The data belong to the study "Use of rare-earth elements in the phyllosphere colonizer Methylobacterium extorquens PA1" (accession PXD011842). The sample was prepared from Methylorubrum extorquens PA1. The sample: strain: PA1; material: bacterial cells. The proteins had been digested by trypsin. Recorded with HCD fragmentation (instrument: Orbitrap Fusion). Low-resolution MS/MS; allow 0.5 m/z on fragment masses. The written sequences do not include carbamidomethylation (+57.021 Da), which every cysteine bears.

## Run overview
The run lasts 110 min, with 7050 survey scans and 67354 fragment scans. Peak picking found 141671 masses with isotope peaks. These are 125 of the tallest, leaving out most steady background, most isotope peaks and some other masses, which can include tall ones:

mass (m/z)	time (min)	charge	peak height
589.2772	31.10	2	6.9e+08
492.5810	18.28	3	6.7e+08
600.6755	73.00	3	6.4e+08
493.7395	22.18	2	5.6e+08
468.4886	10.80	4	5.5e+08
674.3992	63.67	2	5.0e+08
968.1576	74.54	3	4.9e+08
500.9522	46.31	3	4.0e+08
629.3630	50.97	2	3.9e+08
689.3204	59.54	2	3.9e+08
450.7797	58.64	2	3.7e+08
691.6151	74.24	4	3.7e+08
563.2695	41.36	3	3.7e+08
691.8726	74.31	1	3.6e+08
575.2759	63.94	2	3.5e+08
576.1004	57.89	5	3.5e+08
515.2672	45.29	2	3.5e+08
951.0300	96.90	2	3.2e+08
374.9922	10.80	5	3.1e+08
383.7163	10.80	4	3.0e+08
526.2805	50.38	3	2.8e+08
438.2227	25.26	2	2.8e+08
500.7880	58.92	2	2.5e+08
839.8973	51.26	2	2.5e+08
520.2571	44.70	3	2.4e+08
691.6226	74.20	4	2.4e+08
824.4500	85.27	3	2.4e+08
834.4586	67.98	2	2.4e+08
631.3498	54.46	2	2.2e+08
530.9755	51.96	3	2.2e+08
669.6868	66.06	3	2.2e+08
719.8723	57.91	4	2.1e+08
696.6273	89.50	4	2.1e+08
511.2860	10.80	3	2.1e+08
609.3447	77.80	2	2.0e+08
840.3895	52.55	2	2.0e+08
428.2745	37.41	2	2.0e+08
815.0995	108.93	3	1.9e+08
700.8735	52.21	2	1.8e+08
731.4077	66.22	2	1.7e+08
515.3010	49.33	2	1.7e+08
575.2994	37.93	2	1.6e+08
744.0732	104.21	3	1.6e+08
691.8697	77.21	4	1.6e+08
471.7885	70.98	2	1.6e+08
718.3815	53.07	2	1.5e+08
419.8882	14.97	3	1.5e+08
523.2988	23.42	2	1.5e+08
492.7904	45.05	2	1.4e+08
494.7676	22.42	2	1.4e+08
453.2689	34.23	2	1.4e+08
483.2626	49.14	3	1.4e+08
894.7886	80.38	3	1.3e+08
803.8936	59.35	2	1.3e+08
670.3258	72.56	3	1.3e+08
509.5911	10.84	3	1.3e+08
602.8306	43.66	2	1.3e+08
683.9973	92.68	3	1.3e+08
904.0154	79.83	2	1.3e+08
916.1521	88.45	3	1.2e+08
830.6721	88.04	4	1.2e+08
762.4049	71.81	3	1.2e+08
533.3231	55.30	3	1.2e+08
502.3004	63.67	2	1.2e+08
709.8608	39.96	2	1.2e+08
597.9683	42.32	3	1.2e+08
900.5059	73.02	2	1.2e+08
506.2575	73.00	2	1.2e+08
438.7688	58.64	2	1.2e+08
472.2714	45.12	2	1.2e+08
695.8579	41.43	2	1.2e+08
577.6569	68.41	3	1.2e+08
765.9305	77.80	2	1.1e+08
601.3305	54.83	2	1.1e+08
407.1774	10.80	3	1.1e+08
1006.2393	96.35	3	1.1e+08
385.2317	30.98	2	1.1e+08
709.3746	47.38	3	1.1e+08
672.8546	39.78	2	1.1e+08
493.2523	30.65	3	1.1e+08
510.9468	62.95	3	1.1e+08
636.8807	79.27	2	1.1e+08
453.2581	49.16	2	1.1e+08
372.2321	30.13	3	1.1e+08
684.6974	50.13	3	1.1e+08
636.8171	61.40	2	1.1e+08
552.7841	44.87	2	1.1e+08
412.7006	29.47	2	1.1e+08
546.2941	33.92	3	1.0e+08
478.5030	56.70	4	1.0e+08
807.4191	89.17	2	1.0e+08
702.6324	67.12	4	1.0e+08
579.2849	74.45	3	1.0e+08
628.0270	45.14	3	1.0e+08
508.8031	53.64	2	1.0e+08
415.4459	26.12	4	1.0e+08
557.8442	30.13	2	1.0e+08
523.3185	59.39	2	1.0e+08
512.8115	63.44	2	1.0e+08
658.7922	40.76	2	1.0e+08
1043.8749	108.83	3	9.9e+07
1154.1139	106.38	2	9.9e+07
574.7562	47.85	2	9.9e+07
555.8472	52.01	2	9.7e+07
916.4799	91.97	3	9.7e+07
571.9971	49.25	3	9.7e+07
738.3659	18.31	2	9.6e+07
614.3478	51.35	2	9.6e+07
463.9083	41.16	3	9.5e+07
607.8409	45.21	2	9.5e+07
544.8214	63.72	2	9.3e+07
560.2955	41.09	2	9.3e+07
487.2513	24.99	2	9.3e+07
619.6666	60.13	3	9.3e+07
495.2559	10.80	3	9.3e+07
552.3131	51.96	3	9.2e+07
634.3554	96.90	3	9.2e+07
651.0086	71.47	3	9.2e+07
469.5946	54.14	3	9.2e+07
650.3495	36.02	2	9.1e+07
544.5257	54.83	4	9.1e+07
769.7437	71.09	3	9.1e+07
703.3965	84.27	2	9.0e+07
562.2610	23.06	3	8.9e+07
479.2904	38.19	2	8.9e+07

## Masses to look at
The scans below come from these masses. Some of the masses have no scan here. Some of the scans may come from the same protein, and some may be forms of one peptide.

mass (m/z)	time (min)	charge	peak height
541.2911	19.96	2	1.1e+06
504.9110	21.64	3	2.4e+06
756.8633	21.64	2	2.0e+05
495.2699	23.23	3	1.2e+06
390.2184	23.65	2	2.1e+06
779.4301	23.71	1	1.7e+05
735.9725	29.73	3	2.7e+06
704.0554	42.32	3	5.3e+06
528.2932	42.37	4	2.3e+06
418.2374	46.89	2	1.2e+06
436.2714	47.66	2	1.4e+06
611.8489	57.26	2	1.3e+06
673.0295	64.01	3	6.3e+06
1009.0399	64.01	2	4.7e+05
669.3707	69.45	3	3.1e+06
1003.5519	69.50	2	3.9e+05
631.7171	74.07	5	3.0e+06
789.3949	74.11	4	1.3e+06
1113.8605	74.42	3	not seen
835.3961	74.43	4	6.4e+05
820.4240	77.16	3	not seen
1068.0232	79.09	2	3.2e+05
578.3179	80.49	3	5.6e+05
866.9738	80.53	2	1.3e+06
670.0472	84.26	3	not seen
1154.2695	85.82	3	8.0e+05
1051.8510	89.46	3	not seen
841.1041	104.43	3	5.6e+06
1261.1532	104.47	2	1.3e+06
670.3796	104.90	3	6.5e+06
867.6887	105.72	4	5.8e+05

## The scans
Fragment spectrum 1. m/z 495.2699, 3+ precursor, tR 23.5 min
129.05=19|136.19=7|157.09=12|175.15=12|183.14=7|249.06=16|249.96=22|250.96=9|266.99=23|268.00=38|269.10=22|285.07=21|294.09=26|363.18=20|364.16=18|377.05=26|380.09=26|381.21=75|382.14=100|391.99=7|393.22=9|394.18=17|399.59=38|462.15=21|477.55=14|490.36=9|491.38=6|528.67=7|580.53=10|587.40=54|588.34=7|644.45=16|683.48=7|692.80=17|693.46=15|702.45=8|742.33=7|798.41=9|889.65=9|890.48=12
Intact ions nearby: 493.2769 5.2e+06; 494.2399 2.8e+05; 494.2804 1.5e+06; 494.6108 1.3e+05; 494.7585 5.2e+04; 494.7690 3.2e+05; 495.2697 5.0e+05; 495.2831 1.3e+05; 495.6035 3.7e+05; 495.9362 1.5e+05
Sequences that fit:
  VPKKEEADPLAMR: 99%
From: 3-hydroxybutyryl-CoA dehydratase (croR, A0A1S1NVD2, Methylorubrum extorquens)
Matched peaks:
129.05=19 (unassigned)|136.19=7 (unassigned)|157.09=12 (y1-H2O)|175.15=12 (y1)|183.14=7 (unassigned)|249.06=16 (unassigned)|249.96=22 (unassigned)|250.96=9 (unassigned)|266.99=23 (unassigned)|268.00=38 (unassigned)|269.10=22 (unassigned)|285.07=21 (unassigned)|294.09=26 (unassigned)|363.18=20 (unassigned)|364.16=18 (unassigned)|377.05=26 (y3)|380.09=26 (unassigned)|381.21=75 (unassigned)|382.14=100 (unassigned)|391.99=7 (b7++)|393.22=9 (unassigned)|394.18=17 (unassigned)|399.59=38 (unassigned)|462.15=21 (unassigned)|477.55=14 (unassigned)|490.36=9 (y4)|491.38=6 (unassigned)|528.67=7 (unassigned)|580.53=10 (y10++)|587.40=54 (y5)|588.34=7 (y5 isotope)|644.45=16 (y11++)|683.48=7 (unassigned)|692.80=17 (y12++)|693.46=15 (unassigned)|702.45=8 (y6)|742.33=7 (unassigned)|798.41=9 (unassigned)|889.65=9 (unassigned)|890.48=12 (unassigned)

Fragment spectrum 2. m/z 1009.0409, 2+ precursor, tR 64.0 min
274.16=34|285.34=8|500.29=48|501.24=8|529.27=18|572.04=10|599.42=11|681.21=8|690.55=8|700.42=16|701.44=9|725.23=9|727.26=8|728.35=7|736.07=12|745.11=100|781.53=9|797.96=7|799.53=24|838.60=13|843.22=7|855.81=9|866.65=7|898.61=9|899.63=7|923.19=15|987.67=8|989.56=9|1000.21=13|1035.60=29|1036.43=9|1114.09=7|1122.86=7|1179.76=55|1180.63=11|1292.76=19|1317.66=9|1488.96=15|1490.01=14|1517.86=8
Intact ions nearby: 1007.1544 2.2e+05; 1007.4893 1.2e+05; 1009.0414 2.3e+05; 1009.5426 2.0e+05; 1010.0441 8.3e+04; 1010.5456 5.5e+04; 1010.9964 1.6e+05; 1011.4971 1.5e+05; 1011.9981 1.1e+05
Sequences that fit:
  GDIQDPVLGSHVVTVPEVR: 99%
From: Ribosome-binding factor A (rbfA, A9W681, Methylorubrum extorquens)
Matched peaks:
274.16=34 (y2)|285.34=8 (unassigned)|500.29=48 (y4)|501.24=8 (unassigned)|529.27=18 (b5)|572.04=10 (unassigned)|599.42=11 (y5)|681.21=8 (unassigned)|690.55=8 (unassigned)|700.42=16 (y6)|701.44=9 (y6 isotope)|725.23=9 (b7)|727.26=8 (unassigned)|728.35=7 (unassigned)|736.07=12 (y14-H2O++)|745.11=100 (y14++)|781.53=9 (y7-H2O)|797.96=7 (unassigned)|799.53=24 (y7)|838.60=13 (b8)|843.22=7 (unassigned)|855.81=9 (unassigned)|866.65=7 (y16++)|898.61=9 (y8)|899.63=7 (unassigned)|923.19=15 (y17++)|987.67=8 (unassigned)|989.56=9 (unassigned)|1000.21=13 (precursor-H2O++)|1035.60=29 (y9)|1036.43=9 (y9 isotope)|1114.09=7 (unassigned)|1122.86=7 (unassigned)|1179.76=55 (y11)|1180.63=11 (y11 isotope)|1292.76=19 (y12)|1317.66=9 (b13)|1488.96=15 (y14)|1490.01=14 (y14 isotope)|1517.86=8 (b15)

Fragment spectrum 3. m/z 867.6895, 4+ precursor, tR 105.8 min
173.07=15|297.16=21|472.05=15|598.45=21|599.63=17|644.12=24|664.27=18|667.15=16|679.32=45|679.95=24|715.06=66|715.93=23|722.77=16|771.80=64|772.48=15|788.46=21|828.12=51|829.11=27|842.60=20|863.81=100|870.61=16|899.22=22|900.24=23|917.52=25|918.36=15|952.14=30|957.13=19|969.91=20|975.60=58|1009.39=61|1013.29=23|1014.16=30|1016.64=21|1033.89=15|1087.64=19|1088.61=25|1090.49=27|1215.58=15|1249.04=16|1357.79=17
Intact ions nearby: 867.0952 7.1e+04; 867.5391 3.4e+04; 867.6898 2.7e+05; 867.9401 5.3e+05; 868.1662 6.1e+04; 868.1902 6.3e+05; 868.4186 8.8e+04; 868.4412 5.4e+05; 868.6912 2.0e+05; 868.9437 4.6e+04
Sequences that fit:
  EANETAGEVADKEVLDAALLAAAQAVEHYEIAR: 90%
From: Ferritin-like domain-containing protein (BK022_08380, A0A1S1P6T4, Methylorubrum extorquens)
Matched peaks:
173.07=15 (a2)|297.16=21 (b3-H2O)|472.05=15 (unassigned)|598.45=21 (unassigned)|599.63=17 (unassigned)|644.12=24 (y11++)|664.27=18 (unassigned)|667.15=16 (unassigned)|679.32=45 (y12++)|679.95=24 (unassigned)|715.06=66 (y13++)|715.93=23 (unassigned)|722.77=16 (b14++)|771.80=64 (y14++)|772.48=15 (unassigned)|788.46=21 (y6)|828.12=51 (y15++ or b16-NH3++)|829.11=27 (unassigned)|842.60=20 (unassigned)|863.81=100 (y16++)|870.61=16 (unassigned)|899.22=22 (y17++)|900.24=23 (unassigned)|917.52=25 (y7)|918.36=15 (y7 isotope)|952.14=30 (unassigned)|957.13=19 (unassigned)|969.91=20 (unassigned)|975.60=58 (y28+++)|1009.39=61 (unassigned)|1013.29=23 (y19++)|1014.16=30 (unassigned)|1016.64=21 (y8)|1033.89=15 (unassigned)|1087.64=19 (y9)|1088.61=25 (unassigned)|1090.49=27 (unassigned)|1215.58=15 (y10 or b12)|1249.04=16 (y23++)|1357.79=17 (y12)

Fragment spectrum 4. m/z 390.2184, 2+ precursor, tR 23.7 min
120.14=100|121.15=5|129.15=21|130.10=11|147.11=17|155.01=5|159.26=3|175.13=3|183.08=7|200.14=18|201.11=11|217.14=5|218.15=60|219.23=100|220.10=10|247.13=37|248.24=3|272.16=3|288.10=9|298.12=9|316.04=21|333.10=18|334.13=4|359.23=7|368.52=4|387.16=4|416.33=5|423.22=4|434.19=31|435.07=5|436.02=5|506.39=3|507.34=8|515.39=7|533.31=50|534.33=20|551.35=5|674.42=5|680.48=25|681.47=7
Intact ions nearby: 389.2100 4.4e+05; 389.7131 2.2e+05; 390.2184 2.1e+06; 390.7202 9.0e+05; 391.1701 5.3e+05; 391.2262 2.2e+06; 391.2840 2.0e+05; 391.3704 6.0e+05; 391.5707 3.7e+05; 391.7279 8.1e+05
Sequences that fit:
  VFVTDAK: 99%
From: Fasciclin domain-containing protein (KEC54_20450, A0AAX3WFJ7, Methylorubrum extorquens)
Matched peaks:
120.14=100 (imm F)|121.15=5 (unassigned)|129.15=21 (y1-H2O)|130.10=11 (unassigned)|147.11=17 (y1)|155.01=5 (unassigned)|159.26=3 (unassigned)|175.13=3 (unassigned)|183.08=7 (unassigned)|200.14=18 (y2-H2O)|201.11=11 (unassigned)|217.14=5 (unassigned)|218.15=60 (y2)|219.23=100 (a2)|220.10=10 (unassigned)|247.13=37 (b2)|248.24=3 (unassigned)|272.16=3 (unassigned)|288.10=9 (unassigned)|298.12=9 (unassigned)|316.04=21 (y3-NH3)|333.10=18 (y3)|334.13=4 (unassigned)|359.23=7 (unassigned)|368.52=4 (unassigned)|387.16=4 (unassigned)|416.33=5 (unassigned)|423.22=4 (unassigned)|434.19=31 (y4)|435.07=5 (y4 isotope)|436.02=5 (unassigned)|506.39=3 (unassigned)|507.34=8 (unassigned)|515.39=7 (unassigned)|533.31=50 (y5)|534.33=20 (y5 isotope)|551.35=5 (unassigned)|674.42=5 (unassigned)|680.48=25 (y6)|681.47=7 (y6 isotope)

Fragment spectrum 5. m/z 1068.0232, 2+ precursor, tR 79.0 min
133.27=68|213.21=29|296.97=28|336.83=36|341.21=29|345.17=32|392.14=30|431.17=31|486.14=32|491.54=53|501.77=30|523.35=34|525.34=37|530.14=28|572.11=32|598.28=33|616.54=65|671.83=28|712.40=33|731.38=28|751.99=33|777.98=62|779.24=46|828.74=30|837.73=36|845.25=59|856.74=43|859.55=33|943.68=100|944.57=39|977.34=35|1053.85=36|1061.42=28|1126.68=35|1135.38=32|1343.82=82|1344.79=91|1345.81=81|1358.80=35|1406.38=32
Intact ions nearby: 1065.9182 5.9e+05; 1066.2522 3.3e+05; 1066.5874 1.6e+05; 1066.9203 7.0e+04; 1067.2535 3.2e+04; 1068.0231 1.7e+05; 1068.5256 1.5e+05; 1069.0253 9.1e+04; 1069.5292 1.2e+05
Sequences that fit:
  LACTCSVGDEVVLDGEALVK: 90%
From: 3-hydroxybutyryl-CoA dehydratase (croR, A0A1S1NVD2, Methylorubrum extorquens)
Matched peaks:
133.27=68 (unassigned)|213.21=29 (unassigned)|296.97=28 (unassigned)|336.83=36 (unassigned)|341.21=29 (y3-H2O)|345.17=32 (b3)|392.14=30 (unassigned)|431.17=31 (unassigned)|486.14=32 (unassigned)|491.54=53 (unassigned)|501.77=30 (unassigned)|523.35=34 (unassigned)|525.34=37 (unassigned)|530.14=28 (unassigned)|572.11=32 (unassigned)|598.28=33 (unassigned)|616.54=65 (y6)|671.83=28 (unassigned)|712.40=33 (unassigned)|731.38=28 (y7)|751.99=33 (unassigned)|777.98=62 (unassigned)|779.24=46 (unassigned)|828.74=30 (unassigned)|837.73=36 (unassigned)|845.25=59 (unassigned)|856.74=43 (unassigned)|859.55=33 (unassigned)|943.68=100 (y9)|944.57=39 (y9 isotope)|977.34=35 (unassigned)|1053.85=36 (unassigned)|1061.42=28 (unassigned)|1126.68=35 (unassigned)|1135.38=32 (unassigned)|1343.82=82 (y13)|1344.79=91 (unassigned)|1345.81=81 (unassigned)|1358.80=35 (unassigned)|1406.38=32 (unassigned)

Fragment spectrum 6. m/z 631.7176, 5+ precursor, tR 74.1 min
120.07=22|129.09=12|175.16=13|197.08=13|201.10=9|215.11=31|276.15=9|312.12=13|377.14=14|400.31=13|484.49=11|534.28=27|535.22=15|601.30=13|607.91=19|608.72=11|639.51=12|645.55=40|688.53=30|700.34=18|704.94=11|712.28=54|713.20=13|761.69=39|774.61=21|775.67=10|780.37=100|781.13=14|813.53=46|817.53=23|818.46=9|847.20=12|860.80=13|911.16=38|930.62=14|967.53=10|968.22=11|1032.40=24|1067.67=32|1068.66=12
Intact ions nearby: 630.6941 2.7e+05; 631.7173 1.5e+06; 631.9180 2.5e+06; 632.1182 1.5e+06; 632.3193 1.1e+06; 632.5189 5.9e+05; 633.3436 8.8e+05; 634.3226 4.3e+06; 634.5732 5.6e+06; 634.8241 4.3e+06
Sequences that fit:
  EISSSDVVGFAEITGDRNPIHLSEHFAAR: 99%
From: 3-hydroxybutyryl-CoA dehydratase (croR, A0A1S1NVD2, Methylorubrum extorquens)
Matched peaks:
120.07=22 (imm F)|129.09=12 (unassigned)|175.16=13 (y1)|197.08=13 (unassigned)|201.10=9 (unassigned)|215.11=31 (a2)|276.15=9 (unassigned)|312.12=13 (unassigned)|377.14=14 (unassigned)|400.31=13 (unassigned)|484.49=11 (unassigned)|534.28=27 (unassigned)|535.22=15 (unassigned)|601.30=13 (y5 or b6-H2O)|607.91=19 (y16+++)|608.72=11 (unassigned)|639.51=12 (y11++ or y17-H2O+++)|645.55=40 (y17+++)|688.53=30 (y18+++)|700.34=18 (b7-H2O)|704.94=11 (unassigned)|712.28=54 (y19+++)|713.20=13 (unassigned)|761.69=39 (unassigned)|774.61=21 (unassigned)|775.67=10 (unassigned)|780.37=100 (y21+++ or b22+++)|781.13=14 (unassigned)|813.53=46 (y22+++)|817.53=23 (y7 or b8)|818.46=9 (unassigned)|847.20=12 (unassigned)|860.80=13 (y15++)|911.16=38 (y16++)|930.62=14 (y8)|967.53=10 (y17++)|968.22=11 (unassigned)|1032.40=24 (y18++)|1067.67=32 (y9)|1068.66=12 (y9 isotope)

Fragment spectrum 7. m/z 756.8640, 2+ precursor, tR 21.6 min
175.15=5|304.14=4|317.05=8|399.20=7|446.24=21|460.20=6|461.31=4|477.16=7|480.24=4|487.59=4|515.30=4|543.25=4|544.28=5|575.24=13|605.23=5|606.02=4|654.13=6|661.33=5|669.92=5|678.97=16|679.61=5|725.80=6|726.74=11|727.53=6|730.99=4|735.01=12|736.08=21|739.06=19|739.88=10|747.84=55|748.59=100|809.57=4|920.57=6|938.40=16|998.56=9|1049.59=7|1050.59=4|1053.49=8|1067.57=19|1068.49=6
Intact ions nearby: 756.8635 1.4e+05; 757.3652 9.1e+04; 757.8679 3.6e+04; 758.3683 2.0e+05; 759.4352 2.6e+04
Sequences that fit:
  FRRDETFDEAAR: 99%
From: Ribosome-binding factor A (rbfA, A9W681, Methylorubrum extorquens)
Matched peaks:
175.15=5 (y1)|304.14=4 (b2)|317.05=8 (y3)|399.20=7 (unassigned)|446.24=21 (y4)|460.20=6 (b3)|461.31=4 (unassigned)|477.16=7 (unassigned)|480.24=4 (unassigned)|487.59=4 (unassigned)|515.30=4 (unassigned)|543.25=4 (y5-H2O)|544.28=5 (y5-NH3)|575.24=13 (b4)|605.23=5 (y10++)|606.02=4 (unassigned)|654.13=6 (unassigned)|661.33=5 (unassigned)|669.92=5 (unassigned)|678.97=16 (unassigned)|679.61=5 (unassigned)|725.80=6 (unassigned)|726.74=11 (unassigned)|727.53=6 (unassigned)|730.99=4 (unassigned)|735.01=12 (unassigned)|736.08=21 (unassigned)|739.06=19 (unassigned)|739.88=10 (unassigned)|747.84=55 (precursor-H2O++)|748.59=100 (unassigned)|809.57=4 (unassigned)|920.57=6 (y8-H2O)|938.40=16 (y8)|998.56=9 (unassigned)|1049.59=7 (b8-H2O)|1050.59=4 (unassigned)|1053.49=8 (y9)|1067.57=19 (b8)|1068.49=6 (b8 isotope)

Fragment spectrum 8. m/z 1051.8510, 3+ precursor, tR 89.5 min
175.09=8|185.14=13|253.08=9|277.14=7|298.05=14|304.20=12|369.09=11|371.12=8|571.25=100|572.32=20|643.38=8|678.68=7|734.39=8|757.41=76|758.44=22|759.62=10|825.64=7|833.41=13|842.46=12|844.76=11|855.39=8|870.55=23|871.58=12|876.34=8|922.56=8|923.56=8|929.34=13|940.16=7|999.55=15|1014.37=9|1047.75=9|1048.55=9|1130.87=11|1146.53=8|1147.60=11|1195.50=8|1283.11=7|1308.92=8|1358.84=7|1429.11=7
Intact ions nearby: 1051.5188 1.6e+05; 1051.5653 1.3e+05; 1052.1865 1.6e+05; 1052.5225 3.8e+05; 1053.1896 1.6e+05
Sequences that fit:
  LAIVSTEAGHTDLGPTDAEEFEIWPAVER: 90%
From: Glucokinase (KEC54_25330, A0AAX3WE28, Methylorubrum extorquens)
Matched peaks:
175.09=8 (y1)|185.14=13 (b2)|253.08=9 (unassigned)|277.14=7 (y5-H2O++)|298.05=14 (unassigned)|304.20=12 (y2)|369.09=11 (unassigned)|371.12=8 (unassigned)|571.25=100 (y5)|572.32=20 (y5 isotope)|643.38=8 (unassigned)|678.68=7 (unassigned)|734.39=8 (unassigned)|757.41=76 (y6)|758.44=22 (y6 isotope)|759.62=10 (unassigned)|825.64=7 (unassigned)|833.41=13 (unassigned)|842.46=12 (b9)|844.76=11 (unassigned)|855.39=8 (unassigned)|870.55=23 (y7)|871.58=12 (y7 isotope)|876.34=8 (unassigned)|922.56=8 (unassigned)|923.56=8 (unassigned)|929.34=13 (unassigned)|940.16=7 (b19++)|999.55=15 (y8)|1014.37=9 (y28+++)|1047.75=9 (unassigned)|1048.55=9 (unassigned)|1130.87=11 (unassigned)|1146.53=8 (y9)|1147.60=11 (y20-H2O++)|1195.50=8 (b12)|1283.11=7 (b24-H2O++)|1308.92=8 (unassigned)|1358.84=7 (unassigned)|1429.11=7 (y26++)

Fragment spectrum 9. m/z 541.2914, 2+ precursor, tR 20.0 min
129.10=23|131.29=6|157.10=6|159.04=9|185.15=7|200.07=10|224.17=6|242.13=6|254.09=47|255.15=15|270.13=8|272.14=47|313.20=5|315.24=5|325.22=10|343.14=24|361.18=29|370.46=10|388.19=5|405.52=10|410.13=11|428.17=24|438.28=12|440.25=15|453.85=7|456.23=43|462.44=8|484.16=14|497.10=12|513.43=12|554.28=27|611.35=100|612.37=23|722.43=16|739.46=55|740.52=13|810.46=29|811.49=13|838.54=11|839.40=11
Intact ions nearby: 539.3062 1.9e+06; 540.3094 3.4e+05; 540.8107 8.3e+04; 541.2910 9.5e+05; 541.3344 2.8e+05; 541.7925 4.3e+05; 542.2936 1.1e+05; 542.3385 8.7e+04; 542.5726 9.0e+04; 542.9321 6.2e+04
Sequences that fit:
  ASLAQGGGPAPR: 99%
From: Glucokinase (KEC54_25330, A0AAX3WE28, Methylorubrum extorquens)
Matched peaks:
129.10=23 (unassigned)|131.29=6 (a2)|157.10=6 (y1-H2O)|159.04=9 (b2)|185.15=7 (unassigned)|200.07=10 (unassigned)|224.17=6 (unassigned)|242.13=6 (unassigned)|254.09=47 (b3-H2O or y2-H2O)|255.15=15 (unassigned)|270.13=8 (unassigned)|272.14=47 (y2 or b3)|313.20=5 (unassigned)|315.24=5 (a4)|325.22=10 (b4-H2O or y3-H2O)|343.14=24 (b4 or y3)|361.18=29 (unassigned)|370.46=10 (y8++)|388.19=5 (unassigned)|405.52=10 (unassigned)|410.13=11 (unassigned)|428.17=24 (unassigned)|438.28=12 (unassigned)|440.25=15 (y4)|453.85=7 (unassigned)|456.23=43 (unassigned)|462.44=8 (y10++)|484.16=14 (unassigned)|497.10=12 (unassigned)|513.43=12 (unassigned)|554.28=27 (y6)|611.35=100 (y7)|612.37=23 (y7 isotope)|722.43=16 (b9-NH3 or y8-NH3)|739.46=55 (y8)|740.52=13 (y8 isotope)|810.46=29 (y9 or b10)|811.49=13 (unassigned)|838.54=11 (unassigned)|839.40=11 (unassigned)

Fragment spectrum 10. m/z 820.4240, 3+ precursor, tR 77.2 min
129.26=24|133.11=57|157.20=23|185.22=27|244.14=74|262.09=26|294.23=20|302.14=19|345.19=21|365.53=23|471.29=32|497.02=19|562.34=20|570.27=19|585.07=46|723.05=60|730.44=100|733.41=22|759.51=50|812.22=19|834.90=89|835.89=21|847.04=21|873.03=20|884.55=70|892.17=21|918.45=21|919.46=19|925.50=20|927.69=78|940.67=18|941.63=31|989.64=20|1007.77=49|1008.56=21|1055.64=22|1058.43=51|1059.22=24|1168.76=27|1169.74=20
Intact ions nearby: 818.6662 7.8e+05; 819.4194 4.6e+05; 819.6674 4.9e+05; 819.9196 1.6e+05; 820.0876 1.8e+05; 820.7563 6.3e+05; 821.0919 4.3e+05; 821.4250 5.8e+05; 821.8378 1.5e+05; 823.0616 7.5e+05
Relative to scan 5, the neutral mass is about 324.22 Da heavier. The peaks in common include scan 5's b3. Moved by the same mass: that scan's y6 to 940.67 (y9 here), y7 to 1055.64 (y10 here).
Sequences that fit:
  LACTCSVGDEVVLDGEALVKVPK: 99%
From: 3-hydroxybutyryl-CoA dehydratase (croR, A0A1S1NVD2, Methylorubrum extorquens)
Matched peaks:
129.26=24 (y1-H2O)|133.11=57 (unassigned)|157.20=23 (a2)|185.22=27 (b2)|244.14=74 (y2)|262.09=26 (unassigned)|294.23=20 (unassigned)|302.14=19 (unassigned)|345.19=21 (b3)|365.53=23 (unassigned)|471.29=32 (y4)|497.02=19 (unassigned)|562.34=20 (unassigned)|570.27=19 (y5)|585.07=46 (y11++)|723.05=60 (unassigned)|730.44=100 (unassigned)|733.41=22 (unassigned)|759.51=50 (y21+++)|812.22=19 (unassigned)|834.90=89 (y16++)|835.89=21 (unassigned)|847.04=21 (unassigned)|873.03=20 (unassigned)|884.55=70 (unassigned)|892.17=21 (unassigned)|918.45=21 (unassigned)|919.46=19 (unassigned)|925.50=20 (unassigned)|927.69=78 (y18++)|940.67=18 (y9)|941.63=31 (unassigned)|989.64=20 (unassigned)|1007.77=49 (y19++)|1008.56=21 (unassigned)|1055.64=22 (y10)|1058.43=51 (y20++)|1059.22=24 (unassigned)|1168.76=27 (y11)|1169.74=20 (y11 isotope)

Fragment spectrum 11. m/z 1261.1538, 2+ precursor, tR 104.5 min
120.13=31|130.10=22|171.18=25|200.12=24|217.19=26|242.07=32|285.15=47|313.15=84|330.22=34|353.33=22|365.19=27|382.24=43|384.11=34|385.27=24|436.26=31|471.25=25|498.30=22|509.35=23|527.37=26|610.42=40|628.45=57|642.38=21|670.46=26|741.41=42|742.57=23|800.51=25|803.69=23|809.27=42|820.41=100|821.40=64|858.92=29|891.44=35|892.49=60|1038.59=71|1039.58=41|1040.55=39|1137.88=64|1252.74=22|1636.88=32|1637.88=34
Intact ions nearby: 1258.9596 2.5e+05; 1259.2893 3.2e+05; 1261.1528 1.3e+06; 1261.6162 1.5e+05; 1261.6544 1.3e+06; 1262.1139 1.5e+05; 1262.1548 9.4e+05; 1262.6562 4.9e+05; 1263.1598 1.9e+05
Sequences that fit:
  AAGLVDTLSGPGPFTVFAPTDAAFAK: 99%
From: Fasciclin domain-containing protein (KEC54_20450, A0AAX3WFJ7, Methylorubrum extorquens)
Matched peaks:
120.13=31 (imm F)|130.10=22 (y1-NH3)|171.18=25 (unassigned)|200.12=24 (b3)|217.19=26 (unassigned)|242.07=32 (unassigned)|285.15=47 (unassigned)|313.15=84 (b4)|330.22=34 (unassigned)|353.33=22 (unassigned)|365.19=27 (y3)|382.24=43 (unassigned)|384.11=34 (unassigned)|385.27=24 (unassigned)|436.26=31 (y4)|471.25=25 (unassigned)|498.30=22 (unassigned)|509.35=23 (b6-H2O)|527.37=26 (b6)|610.42=40 (b7-H2O)|628.45=57 (b7)|642.38=21 (unassigned)|670.46=26 (unassigned)|741.41=42 (b8)|742.57=23 (b8 isotope)|800.51=25 (a9)|803.69=23 (unassigned)|809.27=42 (unassigned)|820.41=100 (y8)|821.40=64 (y8 isotope)|858.92=29 (unassigned)|891.44=35 (y9)|892.49=60 (unassigned)|1038.59=71 (y10)|1039.58=41 (unassigned)|1040.55=39 (unassigned)|1137.88=64 (unassigned)|1252.74=22 (unassigned)|1636.88=32 (y16)|1637.88=34 (y16 isotope)

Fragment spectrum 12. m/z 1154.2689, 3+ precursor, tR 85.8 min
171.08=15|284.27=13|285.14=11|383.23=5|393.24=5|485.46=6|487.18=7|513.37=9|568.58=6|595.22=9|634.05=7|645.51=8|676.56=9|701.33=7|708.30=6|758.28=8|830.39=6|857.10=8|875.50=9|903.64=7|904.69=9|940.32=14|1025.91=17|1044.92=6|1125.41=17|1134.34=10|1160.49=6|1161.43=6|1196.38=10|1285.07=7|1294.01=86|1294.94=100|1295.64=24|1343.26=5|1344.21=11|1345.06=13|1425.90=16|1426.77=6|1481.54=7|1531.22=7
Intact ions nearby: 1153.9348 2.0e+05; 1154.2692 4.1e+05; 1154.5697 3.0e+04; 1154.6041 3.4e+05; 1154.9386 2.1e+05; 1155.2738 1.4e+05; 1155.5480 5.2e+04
Sequences that fit:
  VALVNDYVPVAAGAAGIAPDDLTPIGPSRGDASGPR as its M+1 isotope: 35%
  another sequence or form: 65%
From: Glucokinase (KEC54_25330, A0AAX3WE28, Methylorubrum extorquens), if the peptide is right
Matched peaks:
171.08=15 (b2)|284.27=13 (b3)|285.14=11 (unassigned)|383.23=5 (b4)|393.24=5 (unassigned)|485.46=6 (unassigned)|487.18=7 (y5)|513.37=9 (unassigned)|568.58=6 (unassigned)|595.22=9 (b6-NH3)|634.05=7 (y13++)|645.51=8 (unassigned)|676.56=9 (unassigned)|701.33=7 (unassigned)|708.30=6 (unassigned)|758.28=8 (b7-NH3)|830.39=6 (unassigned)|857.10=8 (unassigned)|875.50=9 (b19++)|903.64=7 (unassigned)|904.69=9 (y18++)|940.32=14 (y19++)|1025.91=17 (unassigned)|1044.92=6 (unassigned)|1125.41=17 (unassigned)|1134.34=10 (unassigned)|1160.49=6 (y25++)|1161.43=6 (unassigned)|1196.38=10 (unassigned)|1285.07=7 (unassigned)|1294.01=86 (y28++)|1294.94=100 (unassigned)|1295.64=24 (unassigned)|1343.26=5 (y29++)|1344.21=11 (unassigned)|1345.06=13 (unassigned)|1425.90=16 (unassigned)|1426.77=6 (unassigned)|1481.54=7 (unassigned)|1531.22=7 (unassigned)

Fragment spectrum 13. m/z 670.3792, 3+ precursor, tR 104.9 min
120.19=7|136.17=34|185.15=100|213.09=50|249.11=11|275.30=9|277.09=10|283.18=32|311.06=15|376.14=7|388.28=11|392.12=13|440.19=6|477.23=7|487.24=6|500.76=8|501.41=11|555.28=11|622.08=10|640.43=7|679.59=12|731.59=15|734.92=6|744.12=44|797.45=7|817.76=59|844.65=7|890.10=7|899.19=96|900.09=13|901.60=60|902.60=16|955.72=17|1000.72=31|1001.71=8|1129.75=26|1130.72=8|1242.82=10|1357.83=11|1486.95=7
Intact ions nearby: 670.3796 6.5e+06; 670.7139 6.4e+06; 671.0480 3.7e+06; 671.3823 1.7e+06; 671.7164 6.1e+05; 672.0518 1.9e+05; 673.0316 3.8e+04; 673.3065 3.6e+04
Sequences that fit:
  VLYFEDLEVGLTEILKK: 99%
From: 3-hydroxybutyryl-CoA dehydratase (croR, A0A1S1NVD2, Methylorubrum extorquens)
Matched peaks:
120.19=7 (imm F)|136.17=34 (imm Y)|185.15=100 (a2)|213.09=50 (b2)|249.11=11 (unassigned)|275.30=9 (y2)|277.09=10 (unassigned)|283.18=32 (unassigned)|311.06=15 (unassigned)|376.14=7 (b3)|388.28=11 (y3)|392.12=13 (unassigned)|440.19=6 (unassigned)|477.23=7 (unassigned)|487.24=6 (unassigned)|500.76=8 (y9++)|501.41=11 (y4)|555.28=11 (b9++)|622.08=10 (y11++)|640.43=7 (unassigned)|679.59=12 (y12++)|731.59=15 (y6)|734.92=6 (y13-H2O++)|744.12=44 (y13++)|797.45=7 (unassigned)|817.76=59 (y14++)|844.65=7 (y7)|890.10=7 (y15-H2O++)|899.19=96 (y15++)|900.09=13 (unassigned)|901.60=60 (y8)|902.60=16 (y8 isotope)|955.72=17 (y16++)|1000.72=31 (y9)|1001.71=8 (y9 isotope)|1129.75=26 (y10)|1130.72=8 (y10 isotope)|1242.82=10 (y11)|1357.83=11 (y12)|1486.95=7 (y13)

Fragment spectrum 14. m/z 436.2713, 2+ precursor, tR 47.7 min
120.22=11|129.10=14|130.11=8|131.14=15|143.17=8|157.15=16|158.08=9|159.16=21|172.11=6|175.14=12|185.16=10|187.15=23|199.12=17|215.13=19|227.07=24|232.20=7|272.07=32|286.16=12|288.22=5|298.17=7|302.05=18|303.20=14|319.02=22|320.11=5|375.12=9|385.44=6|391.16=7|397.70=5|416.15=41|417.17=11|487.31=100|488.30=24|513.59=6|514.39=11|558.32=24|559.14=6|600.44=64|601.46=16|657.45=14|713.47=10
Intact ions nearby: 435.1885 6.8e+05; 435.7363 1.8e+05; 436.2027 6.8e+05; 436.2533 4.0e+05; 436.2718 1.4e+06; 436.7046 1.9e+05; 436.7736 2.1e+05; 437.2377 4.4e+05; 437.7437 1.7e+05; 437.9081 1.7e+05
Sequences that fit:
  SAILAIAGR: 98%
From: Glucokinase (KEC54_25330, A0AAX3WE28, Methylorubrum extorquens)
Matched peaks:
120.22=11 (unassigned)|129.10=14 (unassigned)|130.11=8 (unassigned)|131.14=15 (a2)|143.17=8 (unassigned)|157.15=16 (y1-H2O)|158.08=9 (unassigned)|159.16=21 (b2)|172.11=6 (unassigned)|175.14=12 (y1)|185.16=10 (unassigned)|187.15=23 (unassigned)|199.12=17 (unassigned)|215.13=19 (y2-NH3)|227.07=24 (unassigned)|232.20=7 (y2)|272.07=32 (b3)|286.16=12 (y3-NH3)|288.22=5 (unassigned)|298.17=7 (unassigned)|302.05=18 (unassigned)|303.20=14 (y3)|319.02=22 (unassigned)|320.11=5 (unassigned)|375.12=9 (unassigned)|385.44=6 (b4)|391.16=7 (unassigned)|397.70=5 (unassigned)|416.15=41 (y4)|417.17=11 (y4 isotope)|487.31=100 (y5)|488.30=24 (y5 isotope)|513.59=6 (unassigned)|514.39=11 (unassigned)|558.32=24 (unassigned)|559.14=6 (unassigned)|600.44=64 (y6)|601.46=16 (y6 isotope)|657.45=14 (unassigned)|713.47=10 (y7)

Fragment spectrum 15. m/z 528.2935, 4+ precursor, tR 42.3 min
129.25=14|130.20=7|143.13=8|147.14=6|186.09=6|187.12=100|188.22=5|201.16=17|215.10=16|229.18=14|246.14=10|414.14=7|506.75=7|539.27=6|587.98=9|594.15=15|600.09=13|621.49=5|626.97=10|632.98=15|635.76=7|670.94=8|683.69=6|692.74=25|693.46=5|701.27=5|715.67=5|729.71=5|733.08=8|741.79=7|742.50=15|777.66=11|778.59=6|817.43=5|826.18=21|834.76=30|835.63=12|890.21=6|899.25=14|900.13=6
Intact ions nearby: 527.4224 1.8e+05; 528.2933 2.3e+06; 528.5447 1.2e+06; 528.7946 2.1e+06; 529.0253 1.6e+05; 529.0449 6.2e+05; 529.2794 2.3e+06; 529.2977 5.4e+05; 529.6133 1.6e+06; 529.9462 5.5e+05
Sequences that fit:
  TIVENAVNSKDHTTLVAAVK: 99%
From: Fasciclin domain-containing protein (KEC54_20450, A0AAX3WFJ7, Methylorubrum extorquens)
Matched peaks:
129.25=14 (unassigned)|130.20=7 (unassigned)|143.13=8 (unassigned)|147.14=6 (y1)|186.09=6 (unassigned)|187.12=100 (a2)|188.22=5 (unassigned)|201.16=17 (unassigned)|215.10=16 (b2)|229.18=14 (y2-NH3)|246.14=10 (y2)|414.14=7 (unassigned)|506.75=7 (unassigned)|539.27=6 (b5-H2O)|587.98=9 (unassigned)|594.15=15 (unassigned)|600.09=13 (unassigned)|621.49=5 (unassigned)|626.97=10 (unassigned)|632.98=15 (y18+++)|635.76=7 (unassigned)|670.94=8 (unassigned)|683.69=6 (unassigned)|692.74=25 (y13++)|693.46=5 (unassigned)|701.27=5 (y7)|715.67=5 (unassigned)|729.71=5 (unassigned)|733.08=8 (y14-H2O++)|741.79=7 (y14++)|742.50=15 (unassigned)|777.66=11 (y15++)|778.59=6 (unassigned)|817.43=5 (unassigned)|826.18=21 (unassigned)|834.76=30 (y16++)|835.63=12 (unassigned)|890.21=6 (unassigned)|899.25=14 (y17++)|900.13=6 (unassigned)

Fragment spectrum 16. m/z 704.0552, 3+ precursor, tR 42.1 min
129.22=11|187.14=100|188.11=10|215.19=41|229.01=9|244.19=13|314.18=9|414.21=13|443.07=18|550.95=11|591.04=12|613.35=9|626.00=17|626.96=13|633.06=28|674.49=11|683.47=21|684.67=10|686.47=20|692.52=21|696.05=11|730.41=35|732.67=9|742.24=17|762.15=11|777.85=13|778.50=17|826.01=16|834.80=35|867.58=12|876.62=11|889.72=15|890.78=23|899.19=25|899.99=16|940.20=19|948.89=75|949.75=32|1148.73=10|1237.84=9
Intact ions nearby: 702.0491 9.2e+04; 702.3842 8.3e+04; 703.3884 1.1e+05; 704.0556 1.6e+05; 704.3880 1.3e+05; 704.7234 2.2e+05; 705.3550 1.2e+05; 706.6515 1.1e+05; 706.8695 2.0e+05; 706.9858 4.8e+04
Same neutral mass as scan 15, in a different charge state and at about the same time. Recurring here: scan 15's b2, y13++, y14++, y15++, y16++, y17++ and y18+++.
Sequences that fit:
  TIVENAVNSKDHTTLVAAVK: 90%
From: Fasciclin domain-containing protein (KEC54_20450, A0AAX3WFJ7, Methylorubrum extorquens)
Matched peaks:
129.22=11 (y1-H2O)|187.14=100 (a2)|188.11=10 (unassigned)|215.19=41 (b2)|229.01=9 (unassigned)|244.19=13 (y5++)|314.18=9 (b3)|414.21=13 (unassigned)|443.07=18 (b4)|550.95=11 (unassigned)|591.04=12 (unassigned)|613.35=9 (unassigned)|626.00=17 (unassigned)|626.96=13 (unassigned)|633.06=28 (y18+++)|674.49=11 (unassigned)|683.47=21 (y7-H2O or y13-H2O++)|684.67=10 (unassigned)|686.47=20 (unassigned)|692.52=21 (y13++)|696.05=11 (unassigned)|730.41=35 (unassigned)|732.67=9 (unassigned)|742.24=17 (y14++)|762.15=11 (unassigned)|777.85=13 (y15++)|778.50=17 (unassigned)|826.01=16 (unassigned)|834.80=35 (y16++)|867.58=12 (unassigned)|876.62=11 (unassigned)|889.72=15 (unassigned)|890.78=23 (unassigned)|899.19=25 (y17++)|899.99=16 (unassigned)|940.20=19 (unassigned)|948.89=75 (y18++)|949.75=32 (unassigned)|1148.73=10 (unassigned)|1237.84=9 (unassigned)

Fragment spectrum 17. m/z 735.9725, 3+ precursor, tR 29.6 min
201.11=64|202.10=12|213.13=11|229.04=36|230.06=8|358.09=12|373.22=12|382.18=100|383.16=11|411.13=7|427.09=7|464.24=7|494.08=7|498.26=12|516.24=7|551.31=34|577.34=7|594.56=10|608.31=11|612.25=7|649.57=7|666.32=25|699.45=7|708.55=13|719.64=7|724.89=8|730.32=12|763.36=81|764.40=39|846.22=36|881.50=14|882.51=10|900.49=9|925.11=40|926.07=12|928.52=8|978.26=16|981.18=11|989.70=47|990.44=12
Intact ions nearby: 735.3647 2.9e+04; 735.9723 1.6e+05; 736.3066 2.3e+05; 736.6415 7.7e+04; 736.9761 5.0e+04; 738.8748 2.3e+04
Sequences that fit:
  DLESAPREDDEGEPDSSSRD: 90%
From: Ribosome-binding factor A (rbfA, A9W681, Methylorubrum extorquens)
Matched peaks:
201.11=64 (a2)|202.10=12 (unassigned)|213.13=11 (unassigned)|229.04=36 (b2)|230.06=8 (unassigned)|358.09=12 (b3)|373.22=12 (unassigned)|382.18=100 (y7++)|383.16=11 (unassigned)|411.13=7 (unassigned)|427.09=7 (unassigned)|464.24=7 (y4)|494.08=7 (unassigned)|498.26=12 (b5-H2O)|516.24=7 (b5)|551.31=34 (y5)|577.34=7 (unassigned)|594.56=10 (unassigned)|608.31=11 (unassigned)|612.25=7 (unassigned)|649.57=7 (unassigned)|666.32=25 (y6)|699.45=7 (unassigned)|708.55=13 (unassigned)|719.64=7 (y13++)|724.89=8 (unassigned)|730.32=12 (precursor-H2O+++)|763.36=81 (y7)|764.40=39 (y7 isotope)|846.22=36 (y15++)|881.50=14 (y16++)|882.51=10 (unassigned)|900.49=9 (unassigned)|925.11=40 (y17++)|926.07=12 (unassigned)|928.52=8 (unassigned)|978.26=16 (unassigned)|981.18=11 (unassigned)|989.70=47 (y18++)|990.44=12 (unassigned)

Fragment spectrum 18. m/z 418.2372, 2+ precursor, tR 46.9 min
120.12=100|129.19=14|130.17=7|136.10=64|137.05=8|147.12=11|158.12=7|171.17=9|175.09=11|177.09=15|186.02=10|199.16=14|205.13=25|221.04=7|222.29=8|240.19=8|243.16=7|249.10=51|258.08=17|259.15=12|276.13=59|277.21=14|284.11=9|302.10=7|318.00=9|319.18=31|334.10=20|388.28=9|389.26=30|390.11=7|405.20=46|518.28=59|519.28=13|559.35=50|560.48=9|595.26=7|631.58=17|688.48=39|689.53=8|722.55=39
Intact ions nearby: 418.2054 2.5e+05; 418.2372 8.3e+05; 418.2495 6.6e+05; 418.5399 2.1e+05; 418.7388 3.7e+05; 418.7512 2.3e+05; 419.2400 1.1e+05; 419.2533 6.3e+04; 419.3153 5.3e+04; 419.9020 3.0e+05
Sequences that fit:
  FGLIETR: 99%
From: Glucokinase (KEC54_25330, A0AAX3WE28, Methylorubrum extorquens)
Matched peaks:
120.12=100 (unassigned)|129.19=14 (unassigned)|130.17=7 (unassigned)|136.10=64 (unassigned)|137.05=8 (unassigned)|147.12=11 (unassigned)|158.12=7 (y1-NH3)|171.17=9 (unassigned)|175.09=11 (y1)|177.09=15 (a2)|186.02=10 (unassigned)|199.16=14 (unassigned)|205.13=25 (b2)|221.04=7 (unassigned)|222.29=8 (unassigned)|240.19=8 (unassigned)|243.16=7 (unassigned)|249.10=51 (unassigned)|258.08=17 (y2-H2O)|259.15=12 (unassigned)|276.13=59 (y2)|277.21=14 (unassigned)|284.11=9 (unassigned)|302.10=7 (unassigned)|318.00=9 (unassigned)|319.18=31 (unassigned)|334.10=20 (unassigned)|388.28=9 (unassigned)|389.26=30 (unassigned)|390.11=7 (unassigned)|405.20=46 (y3)|518.28=59 (y4)|519.28=13 (y4 isotope)|559.35=50 (unassigned)|560.48=9 (unassigned)|595.26=7 (unassigned)|631.58=17 (unassigned)|688.48=39 (y6)|689.53=8 (y6 isotope)|722.55=39 (unassigned)

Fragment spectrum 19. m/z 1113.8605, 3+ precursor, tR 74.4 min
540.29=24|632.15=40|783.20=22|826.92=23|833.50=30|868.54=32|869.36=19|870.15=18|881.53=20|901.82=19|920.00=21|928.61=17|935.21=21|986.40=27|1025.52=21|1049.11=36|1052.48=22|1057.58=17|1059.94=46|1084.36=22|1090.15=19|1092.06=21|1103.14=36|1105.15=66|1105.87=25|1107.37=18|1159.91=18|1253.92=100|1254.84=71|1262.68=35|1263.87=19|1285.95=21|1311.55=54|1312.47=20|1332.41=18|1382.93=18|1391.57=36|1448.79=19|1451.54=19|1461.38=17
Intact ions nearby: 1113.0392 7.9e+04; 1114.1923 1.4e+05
Sequences that fit:
  AGGDGSLCDPAEITSSGLSGEDPHAHAALALFSK as its M+1 isotope: 60%
  another sequence or form: 40%
From: Glucokinase (KEC54_25330, A0AAX3WE28, Methylorubrum extorquens), if the peptide is right
Matched peaks:
540.29=24 (b7-H2O)|632.15=40 (y12++)|783.20=22 (unassigned)|826.92=23 (unassigned)|833.50=30 (b9)|868.54=32 (unassigned)|869.36=19 (unassigned)|870.15=18 (unassigned)|881.53=20 (unassigned)|901.82=19 (unassigned)|920.00=21 (unassigned)|928.61=17 (unassigned)|935.21=21 (unassigned)|986.40=27 (unassigned)|1025.52=21 (unassigned)|1049.11=36 (unassigned)|1052.48=22 (unassigned)|1057.58=17 (unassigned)|1059.94=46 (unassigned)|1084.36=22 (unassigned)|1090.15=19 (y33+++)|1092.06=21 (unassigned)|1103.14=36 (unassigned)|1105.15=66 (y22++)|1105.87=25 (unassigned)|1107.37=18 (unassigned)|1159.91=18 (unassigned)|1253.92=100 (y25++)|1254.84=71 (unassigned)|1262.68=35 (y12)|1263.87=19 (y12 isotope)|1285.95=21 (unassigned)|1311.55=54 (y26++)|1312.47=20 (unassigned)|1332.41=18 (unassigned)|1382.93=18 (unassigned)|1391.57=36 (y27++)|1448.79=19 (unassigned)|1451.54=19 (unassigned)|1461.38=17 (unassigned)

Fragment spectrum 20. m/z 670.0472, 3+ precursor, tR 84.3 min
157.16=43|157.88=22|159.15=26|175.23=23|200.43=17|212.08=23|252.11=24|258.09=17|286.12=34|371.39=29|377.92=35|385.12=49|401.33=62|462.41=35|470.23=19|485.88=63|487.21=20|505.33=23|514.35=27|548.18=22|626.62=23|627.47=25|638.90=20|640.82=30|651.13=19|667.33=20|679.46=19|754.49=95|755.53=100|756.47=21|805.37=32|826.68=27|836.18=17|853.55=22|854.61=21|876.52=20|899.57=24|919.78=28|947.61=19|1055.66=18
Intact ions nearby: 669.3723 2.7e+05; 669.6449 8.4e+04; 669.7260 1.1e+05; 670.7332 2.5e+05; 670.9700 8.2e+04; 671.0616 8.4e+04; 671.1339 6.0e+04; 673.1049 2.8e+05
Sequences that fit:
  IGDIVEVKVEVAELIPER: 99%
From: 3-hydroxybutyryl-CoA dehydratase (croR, A0A1S1NVD2, Methylorubrum extorquens)
Matched peaks:
157.16=43 (y1-H2O)|157.88=22 (unassigned)|159.15=26 (unassigned)|175.23=23 (y1)|200.43=17 (unassigned)|212.08=23 (unassigned)|252.11=24 (unassigned)|258.09=17 (unassigned)|286.12=34 (b3)|371.39=29 (unassigned)|377.92=35 (unassigned)|385.12=49 (unassigned)|401.33=62 (y3)|462.41=35 (unassigned)|470.23=19 (unassigned)|485.88=63 (unassigned)|487.21=20 (unassigned)|505.33=23 (unassigned)|514.35=27 (y4)|548.18=22 (unassigned)|626.62=23 (unassigned)|627.47=25 (y5 or b6)|638.90=20 (unassigned)|640.82=30 (unassigned)|651.13=19 (unassigned)|667.33=20 (unassigned)|679.46=19 (unassigned)|754.49=95 (unassigned)|755.53=100 (unassigned)|756.47=21 (unassigned)|805.37=32 (y14++)|826.68=27 (unassigned)|836.18=17 (unassigned)|853.55=22 (unassigned)|854.61=21 (unassigned)|876.52=20 (unassigned)|899.57=24 (unassigned)|919.78=28 (y16++)|947.61=19 (unassigned)|1055.66=18 (y9)

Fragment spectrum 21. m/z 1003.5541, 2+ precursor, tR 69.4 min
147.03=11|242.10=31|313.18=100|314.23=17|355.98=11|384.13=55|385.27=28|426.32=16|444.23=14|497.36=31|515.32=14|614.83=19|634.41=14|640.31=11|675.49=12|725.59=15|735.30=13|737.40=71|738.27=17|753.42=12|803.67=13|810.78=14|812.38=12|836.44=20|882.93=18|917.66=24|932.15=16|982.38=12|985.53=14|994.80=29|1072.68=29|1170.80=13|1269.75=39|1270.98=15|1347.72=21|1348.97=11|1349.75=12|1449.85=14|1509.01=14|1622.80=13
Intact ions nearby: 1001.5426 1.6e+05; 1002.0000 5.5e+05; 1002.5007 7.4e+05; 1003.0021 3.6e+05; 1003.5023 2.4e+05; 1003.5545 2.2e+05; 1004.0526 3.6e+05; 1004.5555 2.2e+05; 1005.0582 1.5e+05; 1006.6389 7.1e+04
Sequences that fit:
  ATLTGILTYHVVPGTYTAK: 99%
From: Fasciclin domain-containing protein (KEC54_20450, A0AAX3WFJ7, Methylorubrum extorquens)
Matched peaks:
147.03=11 (y1)|242.10=31 (unassigned)|313.18=100 (unassigned)|314.23=17 (unassigned)|355.98=11 (unassigned)|384.13=55 (unassigned)|385.27=28 (unassigned)|426.32=16 (b5-H2O)|444.23=14 (b5)|497.36=31 (unassigned)|515.32=14 (unassigned)|614.83=19 (unassigned)|634.41=14 (unassigned)|640.31=11 (y6)|675.49=12 (unassigned)|725.59=15 (y13++)|735.30=13 (unassigned)|737.40=71 (y7)|738.27=17 (y7 isotope)|753.42=12 (b8-H2O)|803.67=13 (unassigned)|810.78=14 (y15++)|812.38=12 (unassigned)|836.44=20 (y8)|882.93=18 (unassigned)|917.66=24 (y17++)|932.15=16 (unassigned)|982.38=12 (unassigned)|985.53=14 (unassigned)|994.80=29 (precursor-H2O++)|1072.68=29 (y10)|1170.80=13 (b11)|1269.75=39 (b12)|1270.98=15 (unassigned)|1347.72=21 (unassigned)|1348.97=11 (unassigned)|1349.75=12 (unassigned)|1449.85=14 (y13)|1509.01=14 (unassigned)|1622.80=13 (unassigned)

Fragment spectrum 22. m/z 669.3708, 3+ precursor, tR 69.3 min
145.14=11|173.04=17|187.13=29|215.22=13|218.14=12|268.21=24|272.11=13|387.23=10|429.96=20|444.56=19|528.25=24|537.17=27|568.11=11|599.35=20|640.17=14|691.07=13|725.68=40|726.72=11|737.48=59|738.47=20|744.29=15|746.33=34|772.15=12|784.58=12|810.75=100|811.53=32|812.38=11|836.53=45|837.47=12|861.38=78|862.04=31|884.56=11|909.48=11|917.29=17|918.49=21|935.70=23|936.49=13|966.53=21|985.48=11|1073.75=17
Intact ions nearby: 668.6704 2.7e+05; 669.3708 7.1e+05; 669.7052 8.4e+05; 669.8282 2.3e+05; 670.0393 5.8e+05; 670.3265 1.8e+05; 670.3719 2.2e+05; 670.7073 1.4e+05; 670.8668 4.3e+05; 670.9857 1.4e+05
The same neutral mass as scan 21, at another charge and at about the same time. Recurring here: that scan's y7, y8, y13++ and y15++.
Sequences that fit:
  ATLTGILTYHVVPGTYTAK: 99%
From: Fasciclin domain-containing protein (KEC54_20450, A0AAX3WFJ7, Methylorubrum extorquens)
Matched peaks:
145.14=11 (a2)|173.04=17 (b2)|187.13=29 (unassigned)|215.22=13 (unassigned)|218.14=12 (y2)|268.21=24 (b3-H2O)|272.11=13 (unassigned)|387.23=10 (b4)|429.96=20 (unassigned)|444.56=19 (unassigned)|528.25=24 (unassigned)|537.17=27 (y10++)|568.11=11 (unassigned)|599.35=20 (unassigned)|640.17=14 (unassigned)|691.07=13 (unassigned)|725.68=40 (y13++)|726.72=11 (unassigned)|737.48=59 (y7)|738.47=20 (y7 isotope)|744.29=15 (unassigned)|746.33=34 (unassigned)|772.15=12 (unassigned)|784.58=12 (unassigned)|810.75=100 (y15++)|811.53=32 (unassigned)|812.38=11 (unassigned)|836.53=45 (y8)|837.47=12 (y8 isotope)|861.38=78 (y16++)|862.04=31 (unassigned)|884.56=11 (unassigned)|909.48=11 (unassigned)|917.29=17 (unassigned)|918.49=21 (unassigned)|935.70=23 (y9)|936.49=13 (unassigned)|966.53=21 (unassigned)|985.48=11 (unassigned)|1073.75=17 (unassigned)

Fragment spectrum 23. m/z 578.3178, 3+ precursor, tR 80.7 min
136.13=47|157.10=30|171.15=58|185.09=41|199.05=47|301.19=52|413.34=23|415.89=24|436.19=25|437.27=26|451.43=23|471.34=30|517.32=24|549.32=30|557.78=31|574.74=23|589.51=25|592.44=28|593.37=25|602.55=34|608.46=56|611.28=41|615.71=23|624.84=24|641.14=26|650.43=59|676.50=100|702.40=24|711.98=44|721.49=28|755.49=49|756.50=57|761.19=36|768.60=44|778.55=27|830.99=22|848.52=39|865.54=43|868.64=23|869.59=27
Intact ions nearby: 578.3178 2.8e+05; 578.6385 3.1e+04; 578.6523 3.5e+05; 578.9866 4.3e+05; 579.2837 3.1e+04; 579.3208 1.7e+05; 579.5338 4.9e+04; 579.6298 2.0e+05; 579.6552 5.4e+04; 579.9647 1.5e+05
Sequences that fit:
  LPGPGAVYISQTLNFR: 90%
From: 3-hydroxybutyryl-CoA dehydratase (croR, A0A1S1NVD2, Methylorubrum extorquens)
Matched peaks:
136.13=47 (imm Y)|157.10=30 (y1-H2O)|171.15=58 (unassigned)|185.09=41 (unassigned)|199.05=47 (unassigned)|301.19=52 (unassigned)|413.34=23 (unassigned)|415.89=24 (unassigned)|436.19=25 (y3)|437.27=26 (unassigned)|451.43=23 (unassigned)|471.34=30 (unassigned)|517.32=24 (unassigned)|549.32=30 (y4)|557.78=31 (unassigned)|574.74=23 (unassigned)|589.51=25 (unassigned)|592.44=28 (b7)|593.37=25 (unassigned)|602.55=34 (unassigned)|608.46=56 (unassigned)|611.28=41 (unassigned)|615.71=23 (unassigned)|624.84=24 (unassigned)|641.14=26 (unassigned)|650.43=59 (y5)|676.50=100 (unassigned)|702.40=24 (unassigned)|711.98=44 (unassigned)|721.49=28 (unassigned)|755.49=49 (b8)|756.50=57 (unassigned)|761.19=36 (unassigned)|768.60=44 (unassigned)|778.55=27 (y6)|830.99=22 (unassigned)|848.52=39 (unassigned)|865.54=43 (y7)|868.64=23 (b9)|869.59=27 (unassigned)

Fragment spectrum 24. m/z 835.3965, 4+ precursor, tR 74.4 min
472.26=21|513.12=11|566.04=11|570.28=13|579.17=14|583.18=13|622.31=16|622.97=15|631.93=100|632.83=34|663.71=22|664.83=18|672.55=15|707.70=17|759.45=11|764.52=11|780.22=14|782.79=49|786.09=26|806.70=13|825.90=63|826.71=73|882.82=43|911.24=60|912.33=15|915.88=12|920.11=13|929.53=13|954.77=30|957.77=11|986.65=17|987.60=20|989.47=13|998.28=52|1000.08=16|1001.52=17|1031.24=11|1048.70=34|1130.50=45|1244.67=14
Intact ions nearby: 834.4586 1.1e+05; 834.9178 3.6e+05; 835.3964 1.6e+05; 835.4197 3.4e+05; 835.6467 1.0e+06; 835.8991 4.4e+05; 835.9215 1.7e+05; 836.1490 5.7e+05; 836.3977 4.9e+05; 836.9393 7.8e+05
Sequences that fit:
  AGGDGSLCDPAEITSSGLSGEDPHAHAALALFSK: 90%
From: Glucokinase (KEC54_25330, A0AAX3WE28, Methylorubrum extorquens)
Matched peaks:
472.26=21 (unassigned)|513.12=11 (unassigned)|566.04=11 (unassigned)|570.28=13 (unassigned)|579.17=14 (unassigned)|583.18=13 (unassigned)|622.31=16 (unassigned)|622.97=15 (unassigned)|631.93=100 (y12++)|632.83=34 (unassigned)|663.71=22 (unassigned)|664.83=18 (unassigned)|672.55=15 (unassigned)|707.70=17 (unassigned)|759.45=11 (unassigned)|764.52=11 (unassigned)|780.22=14 (y23+++)|782.79=49 (y15++)|786.09=26 (unassigned)|806.70=13 (unassigned)|825.90=63 (y16++)|826.71=73 (unassigned)|882.82=43 (y17++)|911.24=60 (y18++)|912.33=15 (unassigned)|915.88=12 (unassigned)|920.11=13 (unassigned)|929.53=13 (unassigned)|954.77=30 (y19++)|957.77=11 (y9)|986.65=17 (unassigned)|987.60=20 (unassigned)|989.47=13 (unassigned)|998.28=52 (y20++)|1000.08=16 (unassigned)|1001.52=17 (b11)|1031.24=11 (unassigned)|1048.70=34 (y21++)|1130.50=45 (b12)|1244.67=14 (y12-H2O or y25-H2O++)

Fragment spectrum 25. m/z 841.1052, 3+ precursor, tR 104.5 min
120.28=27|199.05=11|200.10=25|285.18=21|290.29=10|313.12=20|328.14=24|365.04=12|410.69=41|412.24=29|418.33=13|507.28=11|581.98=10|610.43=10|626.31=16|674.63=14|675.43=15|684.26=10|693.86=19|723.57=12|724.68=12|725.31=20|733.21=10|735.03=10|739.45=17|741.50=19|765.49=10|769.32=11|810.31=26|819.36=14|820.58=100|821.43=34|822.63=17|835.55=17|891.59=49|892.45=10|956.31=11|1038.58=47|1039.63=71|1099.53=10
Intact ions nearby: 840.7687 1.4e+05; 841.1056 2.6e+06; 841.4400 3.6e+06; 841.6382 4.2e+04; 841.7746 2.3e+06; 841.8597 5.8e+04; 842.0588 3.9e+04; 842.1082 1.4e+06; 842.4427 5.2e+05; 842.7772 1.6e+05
The same neutral mass as scan 11, at another charge and at about the same time. Recurring here: scan 11's b3, b4, b8, y3, y8, y9 and y10.
Sequences that fit:
  AAGLVDTLSGPGPFTVFAPTDAAFAK: 99%
From: Fasciclin domain-containing protein (KEC54_20450, A0AAX3WFJ7, Methylorubrum extorquens)
Matched peaks:
120.28=27 (imm F)|199.05=11 (unassigned)|200.10=25 (b3)|285.18=21 (a4)|290.29=10 (unassigned)|313.12=20 (b4)|328.14=24 (unassigned)|365.04=12 (y3)|410.69=41 (y8++)|412.24=29 (b5)|418.33=13 (y4-H2O)|507.28=11 (y5)|581.98=10 (unassigned)|610.43=10 (b7-H2O)|626.31=16 (unassigned)|674.63=14 (unassigned)|675.43=15 (unassigned)|684.26=10 (unassigned)|693.86=19 (y13++)|723.57=12 (y7 or b8-H2O)|724.68=12 (unassigned)|725.31=20 (unassigned)|733.21=10 (unassigned)|735.03=10 (unassigned)|739.45=17 (unassigned)|741.50=19 (b8)|765.49=10 (unassigned)|769.32=11 (unassigned)|810.31=26 (unassigned)|819.36=14 (y16++)|820.58=100 (y8)|821.43=34 (y8 isotope)|822.63=17 (unassigned)|835.55=17 (unassigned)|891.59=49 (y9)|892.45=10 (y9 isotope)|956.31=11 (unassigned)|1038.58=47 (y10)|1039.63=71 (b12)|1099.53=10 (unassigned)

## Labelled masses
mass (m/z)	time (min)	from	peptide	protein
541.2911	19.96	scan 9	ASLAQGGGPAPR	Glucokinase (A0AAX3WE28)
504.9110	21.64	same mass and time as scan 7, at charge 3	FRRDETFDEAAR	rbfA
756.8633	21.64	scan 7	FRRDETFDEAAR	rbfA
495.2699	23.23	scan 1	VPKKEEADPLAMR	croR
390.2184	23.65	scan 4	VFVTDAK	Fasciclin domain-containing protein (A0AAX3WFJ7)
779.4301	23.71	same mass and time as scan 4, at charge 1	VFVTDAK	Fasciclin domain-containing protein (A0AAX3WFJ7)
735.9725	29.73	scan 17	DLESAPREDDEGEPDSSSRD	rbfA
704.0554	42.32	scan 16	TIVENAVNSKDHTTLVAAVK	Fasciclin domain-containing protein (A0AAX3WFJ7)
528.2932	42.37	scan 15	TIVENAVNSKDHTTLVAAVK	Fasciclin domain-containing protein (A0AAX3WFJ7)
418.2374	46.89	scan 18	FGLIETR	Glucokinase (A0AAX3WE28)
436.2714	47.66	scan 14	SAILAIAGR	Glucokinase (A0AAX3WE28)
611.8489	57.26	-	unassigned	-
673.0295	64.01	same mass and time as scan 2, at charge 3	GDIQDPVLGSHVVTVPEVR	rbfA
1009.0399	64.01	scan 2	GDIQDPVLGSHVVTVPEVR	rbfA
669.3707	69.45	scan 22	ATLTGILTYHVVPGTYTAK	Fasciclin domain-containing protein (A0AAX3WFJ7)
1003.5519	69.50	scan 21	ATLTGILTYHVVPGTYTAK	Fasciclin domain-containing protein (A0AAX3WFJ7)
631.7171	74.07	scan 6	EISSSDVVGFAEITGDRNPIHLSEHFAAR	croR
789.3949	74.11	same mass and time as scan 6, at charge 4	EISSSDVVGFAEITGDRNPIHLSEHFAAR	croR
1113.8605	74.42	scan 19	AGGDGSLCDPAEITSSGLSGEDPHAHAALALFSK as its M+1 isotope (uncertain)	Glucokinase (A0AAX3WE28), if the peptide is right
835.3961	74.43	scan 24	AGGDGSLCDPAEITSSGLSGEDPHAHAALALFSK	Glucokinase (A0AAX3WE28)
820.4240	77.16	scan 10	LACTCSVGDEVVLDGEALVKVPK	croR
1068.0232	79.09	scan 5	LACTCSVGDEVVLDGEALVK	croR
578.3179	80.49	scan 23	LPGPGAVYISQTLNFR	croR
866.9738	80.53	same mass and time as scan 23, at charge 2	LPGPGAVYISQTLNFR	croR
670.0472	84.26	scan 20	IGDIVEVKVEVAELIPER	croR
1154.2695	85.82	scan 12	VALVNDYVPVAAGAAGIAPDDLTPIGPSRGDASGPR as its M+1 isotope (only a guess)	Glucokinase (A0AAX3WE28), if the peptide is right
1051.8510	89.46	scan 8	LAIVSTEAGHTDLGPTDAEEFEIWPAVER	Glucokinase (A0AAX3WE28)
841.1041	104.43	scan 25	AAGLVDTLSGPGPFTVFAPTDAAFAK	Fasciclin domain-containing protein (A0AAX3WFJ7)
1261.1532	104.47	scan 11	AAGLVDTLSGPGPFTVFAPTDAAFAK	Fasciclin domain-containing protein (A0AAX3WFJ7)
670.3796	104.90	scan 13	VLYFEDLEVGLTEILKK	croR
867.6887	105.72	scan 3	EANETAGEVADKEVLDAALLAAAQAVEHYEIAR	Ferritin-like domain-containing protein (A0A1S1P6T4)

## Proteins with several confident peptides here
- Scans 1, 5, 6, 10, 13, 20 and 23: 7 peptides of 3-hydroxybutyryl-CoA dehydratase (croR, A0A1S1NVD2, Methylorubrum extorquens). These scans cover residues 7-52, 77-92, 97-114 and 119-151 of its 157 residues.
- Scans 2, 7 and 17: 3 peptides of Ribosome-binding factor A (rbfA, A9W681, Methylorubrum extorquens). These scans cover residues 32-50, 102-113 and 126-145 of its 145 residues.
- Scans 4, 11, 15, 16, 21, 22 and 25: 4 peptides of Fasciclin domain-containing protein (KEC54_20450, A0AAX3WFJ7, Methylorubrum extorquens). These scans cover residues 46-91, 107-125 and 157-163 of its 190 residues.
- Scans 8, 9, 14, 18 and 24: 5 peptides of Glucokinase (KEC54_25330, A0AAX3WE28, Methylorubrum extorquens). These scans cover residues 18-24, 48-68, 153-181 and 209-242 of its 333 residues. Scans 12 and 19 may belong here too.